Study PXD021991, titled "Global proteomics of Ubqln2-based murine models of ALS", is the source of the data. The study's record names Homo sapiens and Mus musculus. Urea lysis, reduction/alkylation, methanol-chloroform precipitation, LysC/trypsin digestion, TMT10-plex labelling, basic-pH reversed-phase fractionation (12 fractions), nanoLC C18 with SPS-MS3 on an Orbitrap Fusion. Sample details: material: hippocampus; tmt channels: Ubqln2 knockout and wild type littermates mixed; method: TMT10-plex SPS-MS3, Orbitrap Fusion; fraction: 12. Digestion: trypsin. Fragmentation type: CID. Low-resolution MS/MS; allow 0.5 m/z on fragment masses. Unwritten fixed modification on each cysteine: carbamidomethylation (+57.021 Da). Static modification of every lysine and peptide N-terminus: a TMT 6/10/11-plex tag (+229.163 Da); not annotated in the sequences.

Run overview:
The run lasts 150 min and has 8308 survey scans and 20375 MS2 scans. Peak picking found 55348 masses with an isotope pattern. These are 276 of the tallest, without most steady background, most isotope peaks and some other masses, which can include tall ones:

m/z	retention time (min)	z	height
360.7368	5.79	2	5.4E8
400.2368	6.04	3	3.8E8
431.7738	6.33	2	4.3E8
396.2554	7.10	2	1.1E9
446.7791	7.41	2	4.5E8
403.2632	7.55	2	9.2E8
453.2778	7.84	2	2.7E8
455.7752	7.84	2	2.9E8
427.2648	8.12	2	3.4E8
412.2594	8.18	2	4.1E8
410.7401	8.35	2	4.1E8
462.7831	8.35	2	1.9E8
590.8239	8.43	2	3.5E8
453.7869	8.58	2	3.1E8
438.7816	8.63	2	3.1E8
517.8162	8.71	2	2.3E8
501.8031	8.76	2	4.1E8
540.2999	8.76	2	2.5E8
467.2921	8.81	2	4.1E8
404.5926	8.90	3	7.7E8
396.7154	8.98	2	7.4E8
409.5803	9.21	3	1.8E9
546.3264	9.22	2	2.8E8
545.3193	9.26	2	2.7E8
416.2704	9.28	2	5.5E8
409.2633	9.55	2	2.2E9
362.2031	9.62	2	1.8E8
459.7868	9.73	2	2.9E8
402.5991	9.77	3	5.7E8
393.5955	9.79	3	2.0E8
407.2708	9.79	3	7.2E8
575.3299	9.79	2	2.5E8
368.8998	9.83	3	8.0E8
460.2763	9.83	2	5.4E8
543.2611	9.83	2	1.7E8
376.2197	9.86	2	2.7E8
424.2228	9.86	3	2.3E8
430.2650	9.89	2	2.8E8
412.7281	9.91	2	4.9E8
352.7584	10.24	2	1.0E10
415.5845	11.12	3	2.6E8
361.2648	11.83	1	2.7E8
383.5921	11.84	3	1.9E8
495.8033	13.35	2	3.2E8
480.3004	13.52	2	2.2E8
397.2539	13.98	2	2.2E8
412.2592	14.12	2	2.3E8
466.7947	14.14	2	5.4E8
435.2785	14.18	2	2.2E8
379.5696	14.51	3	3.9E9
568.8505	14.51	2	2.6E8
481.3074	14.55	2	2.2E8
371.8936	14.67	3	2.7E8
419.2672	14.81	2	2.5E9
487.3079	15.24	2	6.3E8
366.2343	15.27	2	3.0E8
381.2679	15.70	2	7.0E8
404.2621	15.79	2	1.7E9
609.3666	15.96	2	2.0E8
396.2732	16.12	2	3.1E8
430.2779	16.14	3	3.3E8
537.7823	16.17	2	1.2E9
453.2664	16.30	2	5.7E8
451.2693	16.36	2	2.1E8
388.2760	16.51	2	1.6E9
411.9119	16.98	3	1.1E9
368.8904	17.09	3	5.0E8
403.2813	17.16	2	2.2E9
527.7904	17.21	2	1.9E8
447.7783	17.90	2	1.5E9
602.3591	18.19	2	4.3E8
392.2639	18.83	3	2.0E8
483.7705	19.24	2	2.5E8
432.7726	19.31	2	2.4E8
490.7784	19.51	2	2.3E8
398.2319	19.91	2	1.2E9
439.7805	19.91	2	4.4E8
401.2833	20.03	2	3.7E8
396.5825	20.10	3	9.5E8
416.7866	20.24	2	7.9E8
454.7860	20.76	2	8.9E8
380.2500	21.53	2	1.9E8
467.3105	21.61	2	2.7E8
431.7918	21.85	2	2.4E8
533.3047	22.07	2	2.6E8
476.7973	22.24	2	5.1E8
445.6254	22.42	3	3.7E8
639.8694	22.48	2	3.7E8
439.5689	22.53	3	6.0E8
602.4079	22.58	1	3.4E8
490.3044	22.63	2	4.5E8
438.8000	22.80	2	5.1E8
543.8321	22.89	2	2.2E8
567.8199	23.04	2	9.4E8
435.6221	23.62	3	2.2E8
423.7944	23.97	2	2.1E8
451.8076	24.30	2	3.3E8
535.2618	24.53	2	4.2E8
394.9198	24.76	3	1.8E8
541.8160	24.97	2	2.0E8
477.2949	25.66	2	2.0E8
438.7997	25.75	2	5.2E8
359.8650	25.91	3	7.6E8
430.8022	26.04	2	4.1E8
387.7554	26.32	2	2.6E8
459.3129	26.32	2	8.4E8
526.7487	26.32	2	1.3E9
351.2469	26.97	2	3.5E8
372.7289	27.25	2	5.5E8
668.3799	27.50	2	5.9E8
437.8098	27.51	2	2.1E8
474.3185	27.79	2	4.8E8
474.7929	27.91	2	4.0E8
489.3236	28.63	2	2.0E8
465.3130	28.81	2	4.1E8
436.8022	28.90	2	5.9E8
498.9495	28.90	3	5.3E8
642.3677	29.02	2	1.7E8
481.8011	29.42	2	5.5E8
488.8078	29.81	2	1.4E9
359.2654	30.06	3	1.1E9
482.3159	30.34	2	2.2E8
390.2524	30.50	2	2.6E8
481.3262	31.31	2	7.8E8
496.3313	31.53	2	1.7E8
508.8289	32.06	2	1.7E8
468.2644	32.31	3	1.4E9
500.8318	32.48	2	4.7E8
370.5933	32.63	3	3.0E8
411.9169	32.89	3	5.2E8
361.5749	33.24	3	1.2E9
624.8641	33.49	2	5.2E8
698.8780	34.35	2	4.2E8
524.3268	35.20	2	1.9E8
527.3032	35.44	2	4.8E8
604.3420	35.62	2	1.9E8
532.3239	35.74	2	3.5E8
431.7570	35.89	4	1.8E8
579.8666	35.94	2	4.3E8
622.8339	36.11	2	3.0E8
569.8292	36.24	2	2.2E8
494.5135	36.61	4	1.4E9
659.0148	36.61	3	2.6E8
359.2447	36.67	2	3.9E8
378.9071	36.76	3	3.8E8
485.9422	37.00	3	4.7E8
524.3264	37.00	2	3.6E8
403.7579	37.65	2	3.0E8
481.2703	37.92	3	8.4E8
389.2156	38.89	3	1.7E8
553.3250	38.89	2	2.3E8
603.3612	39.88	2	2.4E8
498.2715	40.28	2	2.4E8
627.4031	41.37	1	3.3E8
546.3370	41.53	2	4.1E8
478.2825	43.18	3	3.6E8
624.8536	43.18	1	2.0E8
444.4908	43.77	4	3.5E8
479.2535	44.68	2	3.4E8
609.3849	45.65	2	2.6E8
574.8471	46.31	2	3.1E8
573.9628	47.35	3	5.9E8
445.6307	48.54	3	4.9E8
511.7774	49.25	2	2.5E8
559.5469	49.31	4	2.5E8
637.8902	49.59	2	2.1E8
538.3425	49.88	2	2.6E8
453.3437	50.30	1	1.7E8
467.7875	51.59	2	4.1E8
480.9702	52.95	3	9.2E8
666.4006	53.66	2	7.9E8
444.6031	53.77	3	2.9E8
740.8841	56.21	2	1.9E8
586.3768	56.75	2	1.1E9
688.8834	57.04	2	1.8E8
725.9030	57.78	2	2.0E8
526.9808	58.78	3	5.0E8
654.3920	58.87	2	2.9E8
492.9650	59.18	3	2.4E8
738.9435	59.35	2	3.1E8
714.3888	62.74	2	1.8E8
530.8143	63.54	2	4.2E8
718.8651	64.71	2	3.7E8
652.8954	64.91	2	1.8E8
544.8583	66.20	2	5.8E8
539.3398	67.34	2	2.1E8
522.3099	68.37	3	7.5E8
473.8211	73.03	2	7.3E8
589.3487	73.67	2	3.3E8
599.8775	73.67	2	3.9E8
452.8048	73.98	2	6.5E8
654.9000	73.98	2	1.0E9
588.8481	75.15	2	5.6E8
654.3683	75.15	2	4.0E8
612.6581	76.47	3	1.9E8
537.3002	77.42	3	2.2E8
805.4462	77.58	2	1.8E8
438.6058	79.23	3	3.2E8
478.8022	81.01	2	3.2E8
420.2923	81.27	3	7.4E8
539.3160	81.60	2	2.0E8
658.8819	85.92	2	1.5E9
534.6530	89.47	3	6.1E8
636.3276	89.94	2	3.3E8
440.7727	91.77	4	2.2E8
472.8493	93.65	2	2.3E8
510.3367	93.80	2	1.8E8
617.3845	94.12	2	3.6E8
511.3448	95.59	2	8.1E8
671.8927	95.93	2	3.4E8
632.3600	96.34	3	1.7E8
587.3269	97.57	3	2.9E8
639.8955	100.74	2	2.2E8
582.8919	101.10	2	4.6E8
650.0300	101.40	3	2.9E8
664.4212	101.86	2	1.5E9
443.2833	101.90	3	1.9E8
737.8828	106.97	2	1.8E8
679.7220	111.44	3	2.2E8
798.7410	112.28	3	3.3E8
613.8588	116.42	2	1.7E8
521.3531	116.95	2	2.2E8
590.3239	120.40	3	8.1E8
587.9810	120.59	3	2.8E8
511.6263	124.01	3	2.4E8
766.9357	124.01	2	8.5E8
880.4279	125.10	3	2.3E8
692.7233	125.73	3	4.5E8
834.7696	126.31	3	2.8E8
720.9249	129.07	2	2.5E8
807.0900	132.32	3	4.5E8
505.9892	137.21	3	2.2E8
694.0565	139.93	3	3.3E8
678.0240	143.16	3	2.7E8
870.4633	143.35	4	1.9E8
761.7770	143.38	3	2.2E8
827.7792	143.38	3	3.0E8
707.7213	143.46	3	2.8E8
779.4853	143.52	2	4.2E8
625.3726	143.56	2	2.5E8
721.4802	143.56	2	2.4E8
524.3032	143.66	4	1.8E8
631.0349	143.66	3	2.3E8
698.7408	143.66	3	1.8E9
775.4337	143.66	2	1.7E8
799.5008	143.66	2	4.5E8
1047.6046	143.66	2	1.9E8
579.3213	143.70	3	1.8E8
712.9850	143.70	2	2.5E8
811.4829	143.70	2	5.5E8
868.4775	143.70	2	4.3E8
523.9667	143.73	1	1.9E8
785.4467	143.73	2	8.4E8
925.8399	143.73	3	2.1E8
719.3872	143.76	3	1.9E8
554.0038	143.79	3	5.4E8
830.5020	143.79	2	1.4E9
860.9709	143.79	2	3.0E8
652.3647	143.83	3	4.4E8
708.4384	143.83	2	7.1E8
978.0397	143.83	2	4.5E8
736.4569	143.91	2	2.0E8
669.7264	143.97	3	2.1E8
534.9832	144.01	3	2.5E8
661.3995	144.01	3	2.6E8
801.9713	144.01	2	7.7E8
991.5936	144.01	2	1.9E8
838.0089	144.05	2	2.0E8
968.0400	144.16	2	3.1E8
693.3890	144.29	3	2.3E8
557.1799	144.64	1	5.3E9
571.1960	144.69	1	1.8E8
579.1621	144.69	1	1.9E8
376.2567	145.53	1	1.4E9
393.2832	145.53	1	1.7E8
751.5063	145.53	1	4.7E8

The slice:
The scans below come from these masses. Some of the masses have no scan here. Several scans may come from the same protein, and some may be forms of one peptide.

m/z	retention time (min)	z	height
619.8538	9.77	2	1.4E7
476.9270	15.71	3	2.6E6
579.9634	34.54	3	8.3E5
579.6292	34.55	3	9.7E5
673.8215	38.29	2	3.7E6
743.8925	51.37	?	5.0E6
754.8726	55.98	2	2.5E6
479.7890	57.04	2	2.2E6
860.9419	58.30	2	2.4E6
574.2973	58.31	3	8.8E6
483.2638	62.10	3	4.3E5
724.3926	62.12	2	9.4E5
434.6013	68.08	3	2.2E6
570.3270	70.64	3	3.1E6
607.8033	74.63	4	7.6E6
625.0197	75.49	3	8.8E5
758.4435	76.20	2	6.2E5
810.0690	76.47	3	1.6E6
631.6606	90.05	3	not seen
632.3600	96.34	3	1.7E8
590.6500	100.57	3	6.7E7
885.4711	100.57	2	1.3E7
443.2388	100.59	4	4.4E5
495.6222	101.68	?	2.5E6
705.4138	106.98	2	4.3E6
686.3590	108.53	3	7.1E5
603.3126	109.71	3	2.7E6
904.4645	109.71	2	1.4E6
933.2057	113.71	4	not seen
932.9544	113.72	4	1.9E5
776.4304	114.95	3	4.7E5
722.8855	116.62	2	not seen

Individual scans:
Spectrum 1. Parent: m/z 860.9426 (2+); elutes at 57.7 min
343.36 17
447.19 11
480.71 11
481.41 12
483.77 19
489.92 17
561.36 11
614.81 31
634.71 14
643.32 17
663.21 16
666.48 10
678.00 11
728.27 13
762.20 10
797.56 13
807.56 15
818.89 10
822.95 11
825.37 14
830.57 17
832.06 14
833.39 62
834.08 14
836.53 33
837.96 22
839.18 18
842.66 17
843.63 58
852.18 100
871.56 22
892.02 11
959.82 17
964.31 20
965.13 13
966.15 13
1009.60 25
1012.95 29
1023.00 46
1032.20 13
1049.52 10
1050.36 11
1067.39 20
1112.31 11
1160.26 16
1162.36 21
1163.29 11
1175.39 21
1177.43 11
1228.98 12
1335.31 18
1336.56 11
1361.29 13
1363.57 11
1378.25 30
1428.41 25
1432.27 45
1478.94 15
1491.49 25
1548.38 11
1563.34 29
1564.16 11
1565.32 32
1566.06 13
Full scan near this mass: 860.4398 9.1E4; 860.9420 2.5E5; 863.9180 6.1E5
Match: GVCPEMEQAGGK (90%)
Peak annotations:
* 561.36 = y_4
* 1175.39 = y_9
* 643.32 = b_4
* 852.18 = precursor-H2O²⁺

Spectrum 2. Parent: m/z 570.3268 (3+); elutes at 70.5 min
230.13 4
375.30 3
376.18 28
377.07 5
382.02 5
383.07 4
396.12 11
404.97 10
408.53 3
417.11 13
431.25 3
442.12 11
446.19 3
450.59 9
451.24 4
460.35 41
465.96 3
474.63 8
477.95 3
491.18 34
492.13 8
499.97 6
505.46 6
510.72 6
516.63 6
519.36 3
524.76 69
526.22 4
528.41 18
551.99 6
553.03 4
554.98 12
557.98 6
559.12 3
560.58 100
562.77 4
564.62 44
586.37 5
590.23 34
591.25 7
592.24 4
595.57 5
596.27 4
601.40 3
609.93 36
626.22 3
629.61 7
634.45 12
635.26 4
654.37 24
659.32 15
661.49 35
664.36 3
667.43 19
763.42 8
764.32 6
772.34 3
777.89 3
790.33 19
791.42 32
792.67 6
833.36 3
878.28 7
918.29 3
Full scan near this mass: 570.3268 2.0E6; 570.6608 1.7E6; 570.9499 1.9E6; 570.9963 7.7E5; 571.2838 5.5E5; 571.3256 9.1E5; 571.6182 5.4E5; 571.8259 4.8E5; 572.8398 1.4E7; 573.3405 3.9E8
Match: PDLVHQEAVDK (99%)
Peak annotations:
* 376.18 = y_1
* 491.18 = y_2
* 590.23 = y_3
* 661.49 = y_4
* 790.33 = y_5
* 528.41 = y_7²⁺
* 634.45 = y_9²⁺
* 442.12 = b_2
* 654.37 = b_4
* 791.42 = b_5
* 460.35 = b_6²⁺
* 524.76 = b_7²⁺
* 560.58 = b_8²⁺
* 609.93 = b_9²⁺
* 667.43 = b_10²⁺
* 772.34 = y_5-H2O
* 396.12 = b_5²⁺ or y_5²⁺
* 377.07 = y_1 isotope
* 492.13 = y_2 isotope
* 591.25 = y_3 isotope

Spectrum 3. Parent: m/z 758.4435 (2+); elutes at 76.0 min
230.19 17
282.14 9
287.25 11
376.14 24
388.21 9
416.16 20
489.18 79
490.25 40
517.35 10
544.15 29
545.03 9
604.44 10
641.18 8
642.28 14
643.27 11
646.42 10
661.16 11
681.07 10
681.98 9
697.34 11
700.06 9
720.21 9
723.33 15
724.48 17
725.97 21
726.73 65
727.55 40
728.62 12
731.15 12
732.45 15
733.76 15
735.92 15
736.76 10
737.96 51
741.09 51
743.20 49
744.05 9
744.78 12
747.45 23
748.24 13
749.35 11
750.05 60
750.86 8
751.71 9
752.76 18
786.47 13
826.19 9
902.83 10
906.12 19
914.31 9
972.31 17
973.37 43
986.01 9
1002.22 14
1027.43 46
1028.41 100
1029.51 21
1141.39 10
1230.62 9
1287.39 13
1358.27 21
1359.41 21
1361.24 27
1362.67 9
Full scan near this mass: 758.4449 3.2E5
Match: GEQPISADLK (99%)
Peak annotations:
* 376.14 = y_1
* 489.18 = y_2
* 416.16 = b_2
* 544.15 = b_3
* 641.18 = b_4
* 1027.43 = b_8
* 388.21 = a_2
* 545.03 = b_3 isotope

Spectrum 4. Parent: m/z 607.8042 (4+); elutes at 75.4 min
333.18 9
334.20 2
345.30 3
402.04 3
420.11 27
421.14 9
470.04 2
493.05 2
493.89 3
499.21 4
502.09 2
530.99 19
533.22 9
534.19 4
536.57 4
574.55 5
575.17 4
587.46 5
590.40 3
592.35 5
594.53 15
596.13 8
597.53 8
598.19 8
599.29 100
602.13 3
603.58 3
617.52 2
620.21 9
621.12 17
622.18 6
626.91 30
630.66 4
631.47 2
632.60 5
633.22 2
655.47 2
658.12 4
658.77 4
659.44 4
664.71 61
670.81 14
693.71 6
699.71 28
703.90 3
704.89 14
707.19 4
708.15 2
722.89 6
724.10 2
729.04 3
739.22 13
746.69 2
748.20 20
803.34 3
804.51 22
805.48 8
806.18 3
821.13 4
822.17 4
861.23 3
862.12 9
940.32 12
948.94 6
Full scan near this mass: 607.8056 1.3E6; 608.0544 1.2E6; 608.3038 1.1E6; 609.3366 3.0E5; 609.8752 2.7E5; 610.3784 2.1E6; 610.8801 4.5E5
Match: GVSGDREENSFSLNSSISSAR (99%)
Peak annotations:
* 333.18 = y_3
* 420.11 = y_4
* 533.22 = y_5
* 620.21 = y_6
* 707.19 = y_7
* 748.20 = b_12²⁺
* 804.51 = b_13²⁺
* 803.34 = y_8-H2O
* 739.22 = b_12-NH3²⁺ or b_12-H2O²⁺
* 421.14 = y_4 isotope
* 708.15 = y_7 isotope

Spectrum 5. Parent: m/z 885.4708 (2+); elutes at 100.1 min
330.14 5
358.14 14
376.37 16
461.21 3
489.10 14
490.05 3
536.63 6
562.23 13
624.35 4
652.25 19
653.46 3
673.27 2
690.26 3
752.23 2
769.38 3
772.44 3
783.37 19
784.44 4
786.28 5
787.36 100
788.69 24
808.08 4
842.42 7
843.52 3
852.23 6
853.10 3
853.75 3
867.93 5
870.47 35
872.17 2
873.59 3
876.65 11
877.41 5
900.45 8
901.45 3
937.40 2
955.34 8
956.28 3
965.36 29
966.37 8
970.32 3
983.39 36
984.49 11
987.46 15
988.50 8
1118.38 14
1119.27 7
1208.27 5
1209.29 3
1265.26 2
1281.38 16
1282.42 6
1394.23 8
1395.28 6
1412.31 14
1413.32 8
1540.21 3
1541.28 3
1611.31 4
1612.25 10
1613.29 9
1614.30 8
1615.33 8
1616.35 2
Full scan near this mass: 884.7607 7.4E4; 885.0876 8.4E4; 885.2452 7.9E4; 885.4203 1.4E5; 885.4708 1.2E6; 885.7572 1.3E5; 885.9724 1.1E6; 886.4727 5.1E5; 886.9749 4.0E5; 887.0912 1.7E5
Match: QMYMSLPQGEK (99%)
Peak annotations:
* 376.37 = y_1
* 562.23 = y_3
* 690.26 = y_4
* 787.36 = y_5
* 900.45 = y_6
* 987.46 = y_7
* 1118.38 = y_8
* 1281.38 = y_9
* 358.14 = b_1
* 489.10 = b_2
* 652.25 = b_3
* 783.37 = b_4
* 870.47 = b_5
* 983.39 = b_6
* 673.27 = y_4-NH3
* 769.38 = y_5-H2O
* 970.32 = y_7-NH3
* 852.23 = b_5-H2O
* 965.36 = b_6-H2O
* 330.14 = a_1
* 461.21 = a_2
* 624.35 = a_3
* 842.42 = a_5
* 955.34 = a_6
* 876.65 = precursor-H2O²⁺
* 490.05 = b_2 isotope
* 784.44 = b_4 isotope
* 853.10 = b_5-H2O isotope
* 901.45 = y_6 isotope
* 984.49 = b_6 isotope
* 988.50 = y_7 isotope
* 1119.27 = y_8 isotope
* 1282.42 = y_9 isotope

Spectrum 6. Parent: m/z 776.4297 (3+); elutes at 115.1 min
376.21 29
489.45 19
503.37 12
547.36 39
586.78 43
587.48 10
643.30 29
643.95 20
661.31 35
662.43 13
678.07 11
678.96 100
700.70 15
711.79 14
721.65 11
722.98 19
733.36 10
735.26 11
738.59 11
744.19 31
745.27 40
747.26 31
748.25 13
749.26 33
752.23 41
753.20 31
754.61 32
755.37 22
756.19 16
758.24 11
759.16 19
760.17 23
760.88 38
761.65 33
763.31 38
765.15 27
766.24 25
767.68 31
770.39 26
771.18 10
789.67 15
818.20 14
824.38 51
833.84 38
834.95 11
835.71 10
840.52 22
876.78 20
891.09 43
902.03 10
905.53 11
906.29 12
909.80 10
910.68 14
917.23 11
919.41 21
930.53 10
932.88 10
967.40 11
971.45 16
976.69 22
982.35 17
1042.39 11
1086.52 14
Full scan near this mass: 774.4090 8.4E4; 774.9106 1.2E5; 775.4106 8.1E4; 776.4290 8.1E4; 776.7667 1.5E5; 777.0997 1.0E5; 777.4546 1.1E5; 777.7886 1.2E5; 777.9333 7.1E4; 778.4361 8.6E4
Match: RLITNSEEIAFYNGNK (99%)
Peak annotations:
* 376.21 = y_1
* 547.36 = y_3
* 661.31 = y_4
* 824.38 = y_5
* 1042.39 = y_7
* 586.78 = b_8²⁺
* 678.96 = b_10²⁺
* 752.23 = b_11²⁺
* 833.84 = b_12²⁺
* 891.09 = b_13²⁺
* 919.41 = b_14²⁺
* 976.69 = b_15²⁺
* 971.45 = y_6 or y_15²⁺
* 662.43 = y_4 isotope

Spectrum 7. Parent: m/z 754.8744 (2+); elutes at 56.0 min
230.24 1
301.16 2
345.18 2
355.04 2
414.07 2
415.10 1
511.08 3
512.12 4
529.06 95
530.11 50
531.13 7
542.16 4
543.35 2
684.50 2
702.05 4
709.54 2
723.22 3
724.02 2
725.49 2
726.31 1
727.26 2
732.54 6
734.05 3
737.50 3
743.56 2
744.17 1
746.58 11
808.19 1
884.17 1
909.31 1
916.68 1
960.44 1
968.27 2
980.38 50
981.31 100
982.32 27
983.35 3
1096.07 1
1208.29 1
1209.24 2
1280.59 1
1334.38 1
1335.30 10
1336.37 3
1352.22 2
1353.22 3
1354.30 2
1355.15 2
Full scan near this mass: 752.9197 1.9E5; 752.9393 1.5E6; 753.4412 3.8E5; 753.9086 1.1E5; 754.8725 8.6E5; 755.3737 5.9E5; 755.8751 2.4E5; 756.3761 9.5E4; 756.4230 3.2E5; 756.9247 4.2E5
Match: ALQCYDPAADR (90%)
Peak annotations:
* 529.06 = y_5
* 542.16 = b_3
* 702.05 = b_4
* 980.38 = b_6
* 511.08 = y_5-H2O
* 512.12 = y_5-NH3
* 746.58 = precursor-NH3²⁺
* 543.35 = b_3 isotope

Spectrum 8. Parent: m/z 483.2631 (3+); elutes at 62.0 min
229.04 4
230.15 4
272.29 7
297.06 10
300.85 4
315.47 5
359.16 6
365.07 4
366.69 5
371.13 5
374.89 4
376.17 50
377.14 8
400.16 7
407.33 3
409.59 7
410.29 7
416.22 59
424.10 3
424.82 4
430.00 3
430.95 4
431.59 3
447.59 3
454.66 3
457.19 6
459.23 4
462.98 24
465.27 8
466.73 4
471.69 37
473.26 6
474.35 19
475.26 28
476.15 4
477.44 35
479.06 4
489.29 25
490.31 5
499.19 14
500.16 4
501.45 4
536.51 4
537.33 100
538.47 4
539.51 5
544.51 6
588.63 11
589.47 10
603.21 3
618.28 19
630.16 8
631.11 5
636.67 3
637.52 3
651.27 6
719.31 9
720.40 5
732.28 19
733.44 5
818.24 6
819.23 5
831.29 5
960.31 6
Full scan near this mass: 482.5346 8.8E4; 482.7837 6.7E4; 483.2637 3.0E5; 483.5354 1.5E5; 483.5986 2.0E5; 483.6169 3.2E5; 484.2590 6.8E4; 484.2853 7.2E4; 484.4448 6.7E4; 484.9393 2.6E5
Match: TASTEVMQVPR (95%)
Peak annotations:
* 371.13 = y_3
* 499.19 = y_4
* 630.16 = y_5
* 489.29 = b_3
* 719.31 = b_5
* 475.26 = b_7²⁺
* 588.63 = b_9²⁺
* 477.44 = precursor-H2O³⁺
* 490.31 = b_3 isotope
* 500.16 = y_4 isotope
* 720.40 = b_5 isotope

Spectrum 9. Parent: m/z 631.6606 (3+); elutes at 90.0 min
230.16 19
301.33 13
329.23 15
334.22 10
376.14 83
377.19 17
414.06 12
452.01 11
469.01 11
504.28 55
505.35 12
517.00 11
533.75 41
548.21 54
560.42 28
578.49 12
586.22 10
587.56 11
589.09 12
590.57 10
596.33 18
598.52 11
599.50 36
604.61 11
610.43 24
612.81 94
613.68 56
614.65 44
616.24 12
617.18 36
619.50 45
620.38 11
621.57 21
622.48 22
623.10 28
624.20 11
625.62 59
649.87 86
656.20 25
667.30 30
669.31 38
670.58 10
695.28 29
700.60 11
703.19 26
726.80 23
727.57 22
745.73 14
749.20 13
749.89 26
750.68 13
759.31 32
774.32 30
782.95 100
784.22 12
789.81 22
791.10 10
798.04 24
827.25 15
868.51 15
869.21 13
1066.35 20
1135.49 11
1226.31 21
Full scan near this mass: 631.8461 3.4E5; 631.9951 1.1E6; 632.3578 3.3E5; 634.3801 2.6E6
Match: IMTAQYECYQK (99%)
Peak annotations:
* 376.14 = y_1
* 504.28 = y_2
* 667.30 = y_3
* 334.22 = y_3²⁺
* 827.25 = y_4
* 560.42 = y_6²⁺
* 774.32 = b_5
* 1066.35 = b_7
* 533.75 = b_7²⁺
* 1226.31 = b_8
* 695.28 = b_9²⁺
* 759.31 = b_10²⁺
* 625.62 = precursor-H2O³⁺
* 377.19 = y_1 isotope
* 505.35 = y_2 isotope

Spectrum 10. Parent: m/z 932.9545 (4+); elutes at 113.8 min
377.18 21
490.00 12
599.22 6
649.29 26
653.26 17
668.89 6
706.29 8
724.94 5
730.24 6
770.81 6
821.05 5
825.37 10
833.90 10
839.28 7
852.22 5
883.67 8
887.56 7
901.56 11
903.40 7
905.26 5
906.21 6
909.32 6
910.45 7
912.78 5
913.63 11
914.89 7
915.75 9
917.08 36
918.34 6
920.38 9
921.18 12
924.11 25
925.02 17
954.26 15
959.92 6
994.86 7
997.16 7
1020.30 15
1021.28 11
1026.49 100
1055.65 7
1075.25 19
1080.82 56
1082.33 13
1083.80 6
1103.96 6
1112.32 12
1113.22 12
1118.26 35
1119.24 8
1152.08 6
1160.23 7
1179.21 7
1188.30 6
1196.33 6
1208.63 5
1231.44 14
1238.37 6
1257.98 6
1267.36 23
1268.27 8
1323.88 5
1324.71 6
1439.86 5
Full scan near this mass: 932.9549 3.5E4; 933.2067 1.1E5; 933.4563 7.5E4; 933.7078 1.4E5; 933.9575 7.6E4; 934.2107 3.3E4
Match: SVISNPNENLINSNPVHNSDSANTEQAYLSDR (90%)
Peak annotations:
* 377.18 = y_3
* 490.00 = y_4
* 653.26 = y_5
* 852.22 = y_7
* 1082.33 = y_9
* 1196.33 = y_10
* 1267.36 = y_11
* 954.26 = y_17²⁺
* 730.24 = b_5
* 649.29 = b_10²⁺
* 1231.44 = b_21²⁺
* 1268.27 = y_11 isotope

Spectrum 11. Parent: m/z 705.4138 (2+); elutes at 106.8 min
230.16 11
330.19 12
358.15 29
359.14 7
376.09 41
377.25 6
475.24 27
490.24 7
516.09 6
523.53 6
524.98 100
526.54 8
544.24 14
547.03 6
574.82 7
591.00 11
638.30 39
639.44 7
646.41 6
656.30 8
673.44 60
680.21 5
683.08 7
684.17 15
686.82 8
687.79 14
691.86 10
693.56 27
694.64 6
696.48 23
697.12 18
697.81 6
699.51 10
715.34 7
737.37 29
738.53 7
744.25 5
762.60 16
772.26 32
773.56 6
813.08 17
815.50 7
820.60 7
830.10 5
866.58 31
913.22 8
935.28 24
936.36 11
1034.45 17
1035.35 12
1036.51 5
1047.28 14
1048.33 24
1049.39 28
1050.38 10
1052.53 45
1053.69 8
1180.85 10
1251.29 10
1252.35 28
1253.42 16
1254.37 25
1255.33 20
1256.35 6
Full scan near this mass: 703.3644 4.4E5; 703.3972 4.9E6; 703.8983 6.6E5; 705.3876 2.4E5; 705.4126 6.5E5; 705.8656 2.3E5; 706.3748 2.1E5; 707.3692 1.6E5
Match: QWEVYVK (99%)
Peak annotations:
* 376.09 = y_1
* 475.24 = y_2
* 638.30 = y_3
* 737.37 = y_4
* 866.58 = y_5
* 1052.53 = y_6
* 358.15 = b_1
* 544.24 = b_2
* 673.44 = b_3
* 772.26 = b_4
* 935.28 = b_5
* 1034.45 = b_6
* 656.30 = b_3-NH3
* 330.19 = a_1
* 516.09 = a_2
* 744.25 = a_4
* 696.48 = precursor-H2O²⁺
* 377.25 = y_1 isotope
* 639.44 = y_3 isotope
* 738.53 = y_4 isotope
* 936.36 = b_5 isotope
* 1035.35 = b_6 isotope
* 1053.69 = y_6 isotope

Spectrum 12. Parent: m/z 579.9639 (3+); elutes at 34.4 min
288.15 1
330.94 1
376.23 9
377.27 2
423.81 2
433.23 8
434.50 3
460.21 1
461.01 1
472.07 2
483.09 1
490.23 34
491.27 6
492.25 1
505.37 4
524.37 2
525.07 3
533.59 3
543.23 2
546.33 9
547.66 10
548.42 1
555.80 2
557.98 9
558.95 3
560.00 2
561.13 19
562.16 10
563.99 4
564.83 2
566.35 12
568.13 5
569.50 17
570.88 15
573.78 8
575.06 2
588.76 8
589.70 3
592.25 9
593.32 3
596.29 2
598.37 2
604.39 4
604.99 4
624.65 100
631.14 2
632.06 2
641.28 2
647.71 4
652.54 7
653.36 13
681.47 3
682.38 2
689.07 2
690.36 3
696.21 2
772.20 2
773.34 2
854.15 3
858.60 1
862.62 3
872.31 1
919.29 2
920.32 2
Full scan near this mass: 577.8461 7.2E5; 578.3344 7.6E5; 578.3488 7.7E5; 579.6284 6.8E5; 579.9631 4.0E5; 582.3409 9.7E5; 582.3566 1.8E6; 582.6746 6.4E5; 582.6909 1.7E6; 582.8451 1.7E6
Match: GVCPEM[Oxidation]EQAGGK picked at isotope +1 (99%)
Peak annotations:
* 376.23 = y_1
* 433.23 = y_2
* 490.23 = y_3
* 547.66 = y_8²⁺
* 596.29 = y_9²⁺
* 546.33 = b_3
* 588.76 = b_8²⁺
* 624.65 = b_9²⁺
* 377.27 = y_1 isotope
* 491.27 = y_3 isotope

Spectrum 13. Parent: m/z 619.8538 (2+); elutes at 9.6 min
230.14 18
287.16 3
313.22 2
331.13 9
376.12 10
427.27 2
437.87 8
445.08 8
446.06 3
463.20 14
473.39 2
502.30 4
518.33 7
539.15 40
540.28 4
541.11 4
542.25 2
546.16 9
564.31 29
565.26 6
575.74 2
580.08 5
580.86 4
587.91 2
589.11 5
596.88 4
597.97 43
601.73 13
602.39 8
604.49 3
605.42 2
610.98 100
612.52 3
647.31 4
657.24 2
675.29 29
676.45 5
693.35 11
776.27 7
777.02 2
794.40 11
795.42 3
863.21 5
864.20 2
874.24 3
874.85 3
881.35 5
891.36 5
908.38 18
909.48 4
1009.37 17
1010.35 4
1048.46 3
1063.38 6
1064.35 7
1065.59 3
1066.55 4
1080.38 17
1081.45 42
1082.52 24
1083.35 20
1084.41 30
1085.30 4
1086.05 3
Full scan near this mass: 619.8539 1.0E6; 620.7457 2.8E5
Match: TNTETSK (99%)
Peak annotations:
* 376.12 = y_1
* 463.20 = y_2
* 564.31 = y_3
* 693.35 = y_4
* 794.40 = y_5
* 908.38 = y_6
* 331.13 = b_1
* 445.08 = b_2
* 546.16 = b_3
* 675.29 = b_4
* 776.27 = b_5
* 891.36 = y_6-NH3
* 427.27 = b_2-H2O
* 657.24 = b_4-H2O
* 518.33 = a_3
* 647.31 = a_4
* 610.98 = precursor-H2O²⁺
* 446.06 = b_2 isotope
* 565.26 = y_3 isotope
* 676.45 = b_4 isotope
* 795.42 = y_5 isotope
* 909.48 = y_6 isotope

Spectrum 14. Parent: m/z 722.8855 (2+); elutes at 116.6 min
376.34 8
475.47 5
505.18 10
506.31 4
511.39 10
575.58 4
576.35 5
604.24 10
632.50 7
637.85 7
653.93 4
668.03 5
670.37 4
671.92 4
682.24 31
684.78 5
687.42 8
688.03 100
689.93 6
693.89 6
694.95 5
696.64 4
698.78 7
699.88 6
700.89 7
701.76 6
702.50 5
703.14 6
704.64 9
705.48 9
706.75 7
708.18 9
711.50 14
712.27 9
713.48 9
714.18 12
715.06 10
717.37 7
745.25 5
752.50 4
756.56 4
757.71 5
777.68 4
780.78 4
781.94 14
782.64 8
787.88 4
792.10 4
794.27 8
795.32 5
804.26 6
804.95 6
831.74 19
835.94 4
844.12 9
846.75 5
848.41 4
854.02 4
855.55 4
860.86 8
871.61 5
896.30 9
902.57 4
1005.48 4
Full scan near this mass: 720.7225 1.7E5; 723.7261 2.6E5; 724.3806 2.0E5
Match: none found

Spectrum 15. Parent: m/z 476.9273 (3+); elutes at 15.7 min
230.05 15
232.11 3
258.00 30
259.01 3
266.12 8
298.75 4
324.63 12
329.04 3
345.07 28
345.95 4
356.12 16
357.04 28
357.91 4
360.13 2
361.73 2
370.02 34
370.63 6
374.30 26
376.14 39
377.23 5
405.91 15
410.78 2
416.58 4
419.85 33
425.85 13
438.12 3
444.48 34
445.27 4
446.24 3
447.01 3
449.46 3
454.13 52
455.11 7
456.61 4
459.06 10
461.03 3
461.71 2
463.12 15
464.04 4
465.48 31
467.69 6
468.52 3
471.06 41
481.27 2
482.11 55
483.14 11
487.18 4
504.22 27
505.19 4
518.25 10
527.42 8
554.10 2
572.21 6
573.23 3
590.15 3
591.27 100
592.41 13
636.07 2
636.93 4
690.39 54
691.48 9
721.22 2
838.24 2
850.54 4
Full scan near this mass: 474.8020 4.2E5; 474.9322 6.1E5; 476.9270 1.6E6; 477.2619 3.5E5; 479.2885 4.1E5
Match: DHPCVSQK (99%)
Peak annotations:
* 376.14 = y_1
* 504.22 = y_2
* 591.27 = y_3
* 690.39 = y_4
* 425.85 = y_5²⁺
* 345.07 = b_1
* 482.11 = b_2
* 370.02 = b_4²⁺
* 838.24 = b_5
* 419.85 = b_5²⁺
* 463.12 = b_6²⁺
* 527.42 = b_7²⁺
* 487.18 = y_2-NH3
* 721.22 = b_4-H2O
* 518.25 = b_7-H2O²⁺
* 454.13 = a_2
* 471.06 = precursor-H2O³⁺
* 377.23 = y_1 isotope
* 483.14 = b_2 isotope
* 505.19 = y_2 isotope
* 592.41 = y_3 isotope
* 691.48 = y_4 isotope

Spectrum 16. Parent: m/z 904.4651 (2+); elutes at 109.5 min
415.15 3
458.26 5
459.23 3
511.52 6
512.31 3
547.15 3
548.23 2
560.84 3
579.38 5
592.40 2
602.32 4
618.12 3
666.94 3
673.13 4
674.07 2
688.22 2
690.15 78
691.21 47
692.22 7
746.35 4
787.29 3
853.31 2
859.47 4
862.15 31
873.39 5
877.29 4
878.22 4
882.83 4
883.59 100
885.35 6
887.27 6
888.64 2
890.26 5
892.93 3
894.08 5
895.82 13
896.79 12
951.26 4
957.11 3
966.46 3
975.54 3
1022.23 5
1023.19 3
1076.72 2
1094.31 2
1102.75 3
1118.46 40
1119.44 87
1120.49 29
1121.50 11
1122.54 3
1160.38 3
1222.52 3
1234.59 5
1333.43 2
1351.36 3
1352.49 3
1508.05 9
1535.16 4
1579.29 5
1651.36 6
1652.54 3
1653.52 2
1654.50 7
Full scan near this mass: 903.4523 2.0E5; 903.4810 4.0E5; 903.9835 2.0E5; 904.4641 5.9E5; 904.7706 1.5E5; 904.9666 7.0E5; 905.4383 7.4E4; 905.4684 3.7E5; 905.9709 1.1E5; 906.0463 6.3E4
Match: ANCDPYAVTEAIVR (98%)
Peak annotations:
* 458.26 = y_4
* 1118.46 = y_10
* 1508.05 = y_13
* 415.15 = b_2
* 690.15 = b_4
* 673.13 = b_4-NH3
* 1333.43 = b_10-NH3
* 547.15 = a_3

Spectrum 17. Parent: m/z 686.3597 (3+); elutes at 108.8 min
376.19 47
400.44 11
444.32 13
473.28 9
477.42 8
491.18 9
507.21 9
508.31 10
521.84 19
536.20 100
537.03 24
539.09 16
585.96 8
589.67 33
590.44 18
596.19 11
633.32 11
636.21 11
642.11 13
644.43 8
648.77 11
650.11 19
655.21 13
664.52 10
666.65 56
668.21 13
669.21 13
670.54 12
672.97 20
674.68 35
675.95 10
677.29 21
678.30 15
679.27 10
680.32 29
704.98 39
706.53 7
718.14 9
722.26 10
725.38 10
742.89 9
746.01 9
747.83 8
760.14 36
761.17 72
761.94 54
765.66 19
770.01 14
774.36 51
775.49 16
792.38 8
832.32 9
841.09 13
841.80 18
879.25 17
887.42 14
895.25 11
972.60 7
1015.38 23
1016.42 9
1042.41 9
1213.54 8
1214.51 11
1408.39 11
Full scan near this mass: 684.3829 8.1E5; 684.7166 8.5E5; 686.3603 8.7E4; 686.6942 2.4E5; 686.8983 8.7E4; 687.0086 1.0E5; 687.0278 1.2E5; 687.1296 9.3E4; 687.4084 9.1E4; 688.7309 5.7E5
Match: none found

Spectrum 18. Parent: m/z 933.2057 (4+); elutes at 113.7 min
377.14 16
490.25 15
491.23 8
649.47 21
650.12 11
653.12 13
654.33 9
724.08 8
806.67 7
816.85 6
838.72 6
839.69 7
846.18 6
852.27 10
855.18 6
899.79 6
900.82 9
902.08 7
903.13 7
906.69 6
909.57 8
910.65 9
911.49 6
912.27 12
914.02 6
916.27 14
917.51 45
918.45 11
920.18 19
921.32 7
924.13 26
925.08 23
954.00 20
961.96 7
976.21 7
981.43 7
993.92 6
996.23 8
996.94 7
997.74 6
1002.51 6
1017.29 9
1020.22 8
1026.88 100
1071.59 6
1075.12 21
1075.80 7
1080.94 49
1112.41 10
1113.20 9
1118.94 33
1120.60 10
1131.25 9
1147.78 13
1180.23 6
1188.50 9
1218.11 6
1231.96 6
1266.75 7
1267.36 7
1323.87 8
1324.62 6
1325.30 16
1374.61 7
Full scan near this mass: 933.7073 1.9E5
Match: SVISNPNENLINSNPVHNSDSANTEQAYLSDR picked at isotope +1 (60%); SVISN[Deamidated]PNENLINSNPVHNSDSANTEQAYLSDR (10%); SVISNPN[Deamidated]ENLINSNPVHNSDSANTEQAYLSDR (5%)
Either deamidation, or the instrument picked a heavier isotope.
Peak annotations for the first candidate:
* 377.14 = y_3
* 490.25 = y_4
* 653.12 = y_5
* 852.27 = y_7
* 981.43 = y_8
* 954.00 = y_17²⁺
* 1002.51 = y_18²⁺
* 649.47 = b_10²⁺
* 1188.50 = b_20²⁺
* 1374.61 = b_24²⁺

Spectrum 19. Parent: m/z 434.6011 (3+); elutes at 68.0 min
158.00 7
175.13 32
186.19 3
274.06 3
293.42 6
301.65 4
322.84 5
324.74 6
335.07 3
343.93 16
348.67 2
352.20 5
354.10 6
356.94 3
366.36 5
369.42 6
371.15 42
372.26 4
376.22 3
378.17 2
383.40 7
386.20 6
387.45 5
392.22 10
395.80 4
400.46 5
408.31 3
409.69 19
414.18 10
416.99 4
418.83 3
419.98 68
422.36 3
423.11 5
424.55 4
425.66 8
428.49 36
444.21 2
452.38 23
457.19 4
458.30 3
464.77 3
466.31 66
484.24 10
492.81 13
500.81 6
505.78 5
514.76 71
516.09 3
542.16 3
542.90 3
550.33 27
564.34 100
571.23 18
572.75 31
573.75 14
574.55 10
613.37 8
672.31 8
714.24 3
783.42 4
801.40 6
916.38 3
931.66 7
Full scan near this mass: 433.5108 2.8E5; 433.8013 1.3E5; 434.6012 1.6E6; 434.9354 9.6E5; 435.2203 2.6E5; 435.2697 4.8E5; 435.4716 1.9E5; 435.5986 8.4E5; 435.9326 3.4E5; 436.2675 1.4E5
Match: RPFTSIPVR (99%)
Peak annotations:
* 175.13 = y_1
* 274.06 = y_2
* 371.15 = y_3
* 484.24 = y_4
* 571.23 = y_5
* 672.31 = y_6
* 916.38 = y_8
* 386.20 = b_1
* 409.69 = b_5²⁺
* 466.31 = b_6²⁺
* 514.76 = b_7²⁺
* 564.34 = b_8²⁺
* 158.00 = y_1-NH3
* 354.10 = y_3-NH3
* 613.37 = b_3-NH3
* 428.49 = precursor-H2O³⁺
* 372.26 = y_3 isotope

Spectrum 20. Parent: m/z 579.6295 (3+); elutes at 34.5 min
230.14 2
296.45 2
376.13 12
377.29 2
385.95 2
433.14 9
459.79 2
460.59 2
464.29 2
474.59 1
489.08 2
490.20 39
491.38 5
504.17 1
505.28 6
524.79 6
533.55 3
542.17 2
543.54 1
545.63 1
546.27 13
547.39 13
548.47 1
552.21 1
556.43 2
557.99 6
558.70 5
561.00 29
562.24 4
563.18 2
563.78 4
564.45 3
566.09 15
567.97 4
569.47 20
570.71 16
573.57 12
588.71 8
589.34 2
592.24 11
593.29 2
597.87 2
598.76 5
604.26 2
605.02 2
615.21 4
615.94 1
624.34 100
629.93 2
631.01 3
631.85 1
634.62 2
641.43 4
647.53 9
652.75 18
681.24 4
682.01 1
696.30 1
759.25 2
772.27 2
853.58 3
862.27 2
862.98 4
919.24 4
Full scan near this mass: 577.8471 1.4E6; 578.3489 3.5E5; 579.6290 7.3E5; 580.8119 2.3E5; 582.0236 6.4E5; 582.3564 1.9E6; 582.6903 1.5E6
Match: GVCPEM[Oxidation]EQAGGK (99%)
Peak annotations:
* 376.13 = y_1
* 433.14 = y_2
* 490.20 = y_3
* 546.27 = b_3
* 772.27 = b_5
* 919.24 = b_6
* 524.79 = b_7²⁺
* 588.71 = b_8²⁺
* 624.34 = b_9²⁺
* 652.75 = b_10²⁺
* 681.24 = b_11²⁺
* 573.57 = precursor-H2O³⁺
* 377.29 = y_1 isotope
* 491.38 = y_3 isotope

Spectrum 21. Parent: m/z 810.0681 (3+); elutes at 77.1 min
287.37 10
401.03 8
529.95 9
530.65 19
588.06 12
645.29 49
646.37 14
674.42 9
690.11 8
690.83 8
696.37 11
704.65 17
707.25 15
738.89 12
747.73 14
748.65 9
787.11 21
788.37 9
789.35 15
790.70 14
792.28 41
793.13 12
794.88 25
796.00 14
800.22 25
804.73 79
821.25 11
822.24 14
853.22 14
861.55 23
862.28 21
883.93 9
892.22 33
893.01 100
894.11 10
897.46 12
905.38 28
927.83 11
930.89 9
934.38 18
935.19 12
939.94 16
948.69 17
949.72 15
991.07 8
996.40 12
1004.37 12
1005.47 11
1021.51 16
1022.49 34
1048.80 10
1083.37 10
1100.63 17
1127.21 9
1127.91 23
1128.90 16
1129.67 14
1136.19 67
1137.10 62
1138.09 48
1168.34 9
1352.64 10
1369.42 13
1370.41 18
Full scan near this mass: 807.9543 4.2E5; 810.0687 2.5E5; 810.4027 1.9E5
Match: GVSGDREENSFSLNSSISSAR (99%)
Peak annotations:
* 707.25 = y_7
* 821.25 = y_8
* 934.38 = y_9
* 1021.51 = y_10
* 892.22 = y_16²⁺
* 645.29 = b_5
* 704.65 = b_11²⁺
* 747.73 = b_12²⁺
* 861.55 = b_14²⁺
* 905.38 = b_15²⁺
* 948.69 = b_16²⁺
* 1048.80 = b_18²⁺
* 1127.91 = b_20²⁺
* 738.89 = b_12-H2O²⁺
* 646.37 = b_5 isotope
* 935.19 = y_9 isotope

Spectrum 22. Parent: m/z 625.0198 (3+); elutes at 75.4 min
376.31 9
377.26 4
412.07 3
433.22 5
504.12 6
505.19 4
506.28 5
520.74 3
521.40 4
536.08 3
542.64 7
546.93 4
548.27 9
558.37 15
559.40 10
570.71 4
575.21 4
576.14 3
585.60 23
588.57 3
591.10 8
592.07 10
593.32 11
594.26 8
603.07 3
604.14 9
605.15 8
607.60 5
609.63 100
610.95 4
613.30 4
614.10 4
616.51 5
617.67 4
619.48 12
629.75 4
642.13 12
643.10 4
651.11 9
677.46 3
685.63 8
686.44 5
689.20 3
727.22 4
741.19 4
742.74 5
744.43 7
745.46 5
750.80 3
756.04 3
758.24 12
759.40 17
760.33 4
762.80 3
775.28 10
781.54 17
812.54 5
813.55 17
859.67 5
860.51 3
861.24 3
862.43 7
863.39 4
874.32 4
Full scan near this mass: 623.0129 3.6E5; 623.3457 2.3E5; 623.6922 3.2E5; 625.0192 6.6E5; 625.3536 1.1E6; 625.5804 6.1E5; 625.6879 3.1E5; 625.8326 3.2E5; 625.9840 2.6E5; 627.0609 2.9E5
Match: VDQSVPANEISQK (90%)
Peak annotations:
* 376.31 = y_1
* 504.12 = y_2
* 558.37 = y_8²⁺
* 651.11 = y_10²⁺
* 758.24 = b_5
* 585.60 = b_9²⁺

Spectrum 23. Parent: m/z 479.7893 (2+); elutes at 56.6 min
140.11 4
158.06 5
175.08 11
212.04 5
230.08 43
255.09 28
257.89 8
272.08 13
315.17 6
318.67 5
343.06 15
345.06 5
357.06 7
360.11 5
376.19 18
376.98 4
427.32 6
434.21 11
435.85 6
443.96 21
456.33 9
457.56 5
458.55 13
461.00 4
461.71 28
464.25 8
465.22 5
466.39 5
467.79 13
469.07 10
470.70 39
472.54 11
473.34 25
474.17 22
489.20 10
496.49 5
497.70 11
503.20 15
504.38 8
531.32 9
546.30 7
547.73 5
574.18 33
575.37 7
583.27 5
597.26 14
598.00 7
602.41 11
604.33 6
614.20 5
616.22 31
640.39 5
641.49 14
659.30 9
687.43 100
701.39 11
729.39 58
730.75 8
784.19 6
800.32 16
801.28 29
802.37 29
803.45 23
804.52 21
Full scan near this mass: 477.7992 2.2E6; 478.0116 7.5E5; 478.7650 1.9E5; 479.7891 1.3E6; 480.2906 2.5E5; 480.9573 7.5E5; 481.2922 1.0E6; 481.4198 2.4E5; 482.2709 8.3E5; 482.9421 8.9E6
Match: MAAALPR (45%)
Peak annotations:
* 175.08 = y_1
* 272.08 = y_2
* 456.33 = y_4
* 503.20 = b_3
* 574.18 = b_4
* 687.43 = b_5
* 784.19 = b_6
* 158.06 = y_1-NH3
* 255.09 = y_2-NH3
* 546.30 = a_4
* 470.70 = precursor-H2O²⁺
* 575.37 = b_4 isotope

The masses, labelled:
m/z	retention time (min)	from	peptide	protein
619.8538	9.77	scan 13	TNTETSK	Rbsn (or a close relative)
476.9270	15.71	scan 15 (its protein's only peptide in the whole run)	DHPCVSQK	Kcnk4 (rests on one peptide)
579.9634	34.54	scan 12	GVCPEM[Oxidation]EQAGGK picked at isotope +1	Grm7
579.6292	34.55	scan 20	GVCPEM[Oxidation]EQAGGK	Grm7
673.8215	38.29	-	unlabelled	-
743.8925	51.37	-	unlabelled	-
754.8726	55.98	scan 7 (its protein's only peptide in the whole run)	ALQCYDPAADR	Klhl26 (rests on one peptide)
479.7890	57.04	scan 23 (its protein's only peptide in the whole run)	MAAALPR (only a guess)	NAB1, if the peptide is right (rests on one peptide)
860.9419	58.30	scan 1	GVCPEMEQAGGK	Grm7
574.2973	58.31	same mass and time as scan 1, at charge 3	GVCPEMEQAGGK	Grm7
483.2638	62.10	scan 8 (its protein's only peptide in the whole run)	TASTEVMQVPR	Armcx2 (rests on one peptide)
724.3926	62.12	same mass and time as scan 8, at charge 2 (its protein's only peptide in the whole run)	TASTEVMQVPR	Armcx2 (rests on one peptide)
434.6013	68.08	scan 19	RPFTSIPVR	Rasgrf2
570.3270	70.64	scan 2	PDLVHQEAVDK	Map2
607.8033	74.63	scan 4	GVSGDREENSFSLNSSISSAR	Map2
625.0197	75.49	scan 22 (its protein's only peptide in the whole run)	VDQSVPANEISQK	Mrps31 (rests on one peptide)
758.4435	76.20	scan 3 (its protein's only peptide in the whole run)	GEQPISADLK	Sos2 (rests on one peptide)
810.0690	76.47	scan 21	GVSGDREENSFSLNSSISSAR	Map2
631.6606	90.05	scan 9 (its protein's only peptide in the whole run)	IMTAQYECYQK	Calcrl (rests on one peptide)
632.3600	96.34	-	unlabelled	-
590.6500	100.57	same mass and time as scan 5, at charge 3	QMYMSLPQGEK	Glul
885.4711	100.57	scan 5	QMYMSLPQGEK	Glul
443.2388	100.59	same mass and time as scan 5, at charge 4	QMYMSLPQGEK	Glul
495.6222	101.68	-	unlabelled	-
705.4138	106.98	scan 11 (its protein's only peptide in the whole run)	QWEVYVK	Usp11 (rests on one peptide)
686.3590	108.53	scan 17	unlabelled	-
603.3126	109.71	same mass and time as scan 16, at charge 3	ANCDPYAVTEAIVR	Glul
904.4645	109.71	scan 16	ANCDPYAVTEAIVR	Glul
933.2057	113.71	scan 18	SVISNPNENLINSNPVHNSDSANTEQAYLSDR picked at isotope +1 (uncertain)	Btbd8, if the peptide is right
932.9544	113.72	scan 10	SVISNPNENLINSNPVHNSDSANTEQAYLSDR	Btbd8
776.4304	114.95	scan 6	RLITNSEEIAFYNGNK	Abcd3
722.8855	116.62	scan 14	unlabelled	-

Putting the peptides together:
- Scans 2, 4 and 21: 2 peptides of Microtubule-associated protein 2 (Map2, P20357). These scans cover residues 1123-1133 and 1558-1578 of its 1828 residues.
- Scans 5 and 16: 2 peptides of Glutamine synthetase (Glul, P15105). These scans cover residues 15-25 and 344-357 of its 373 residues.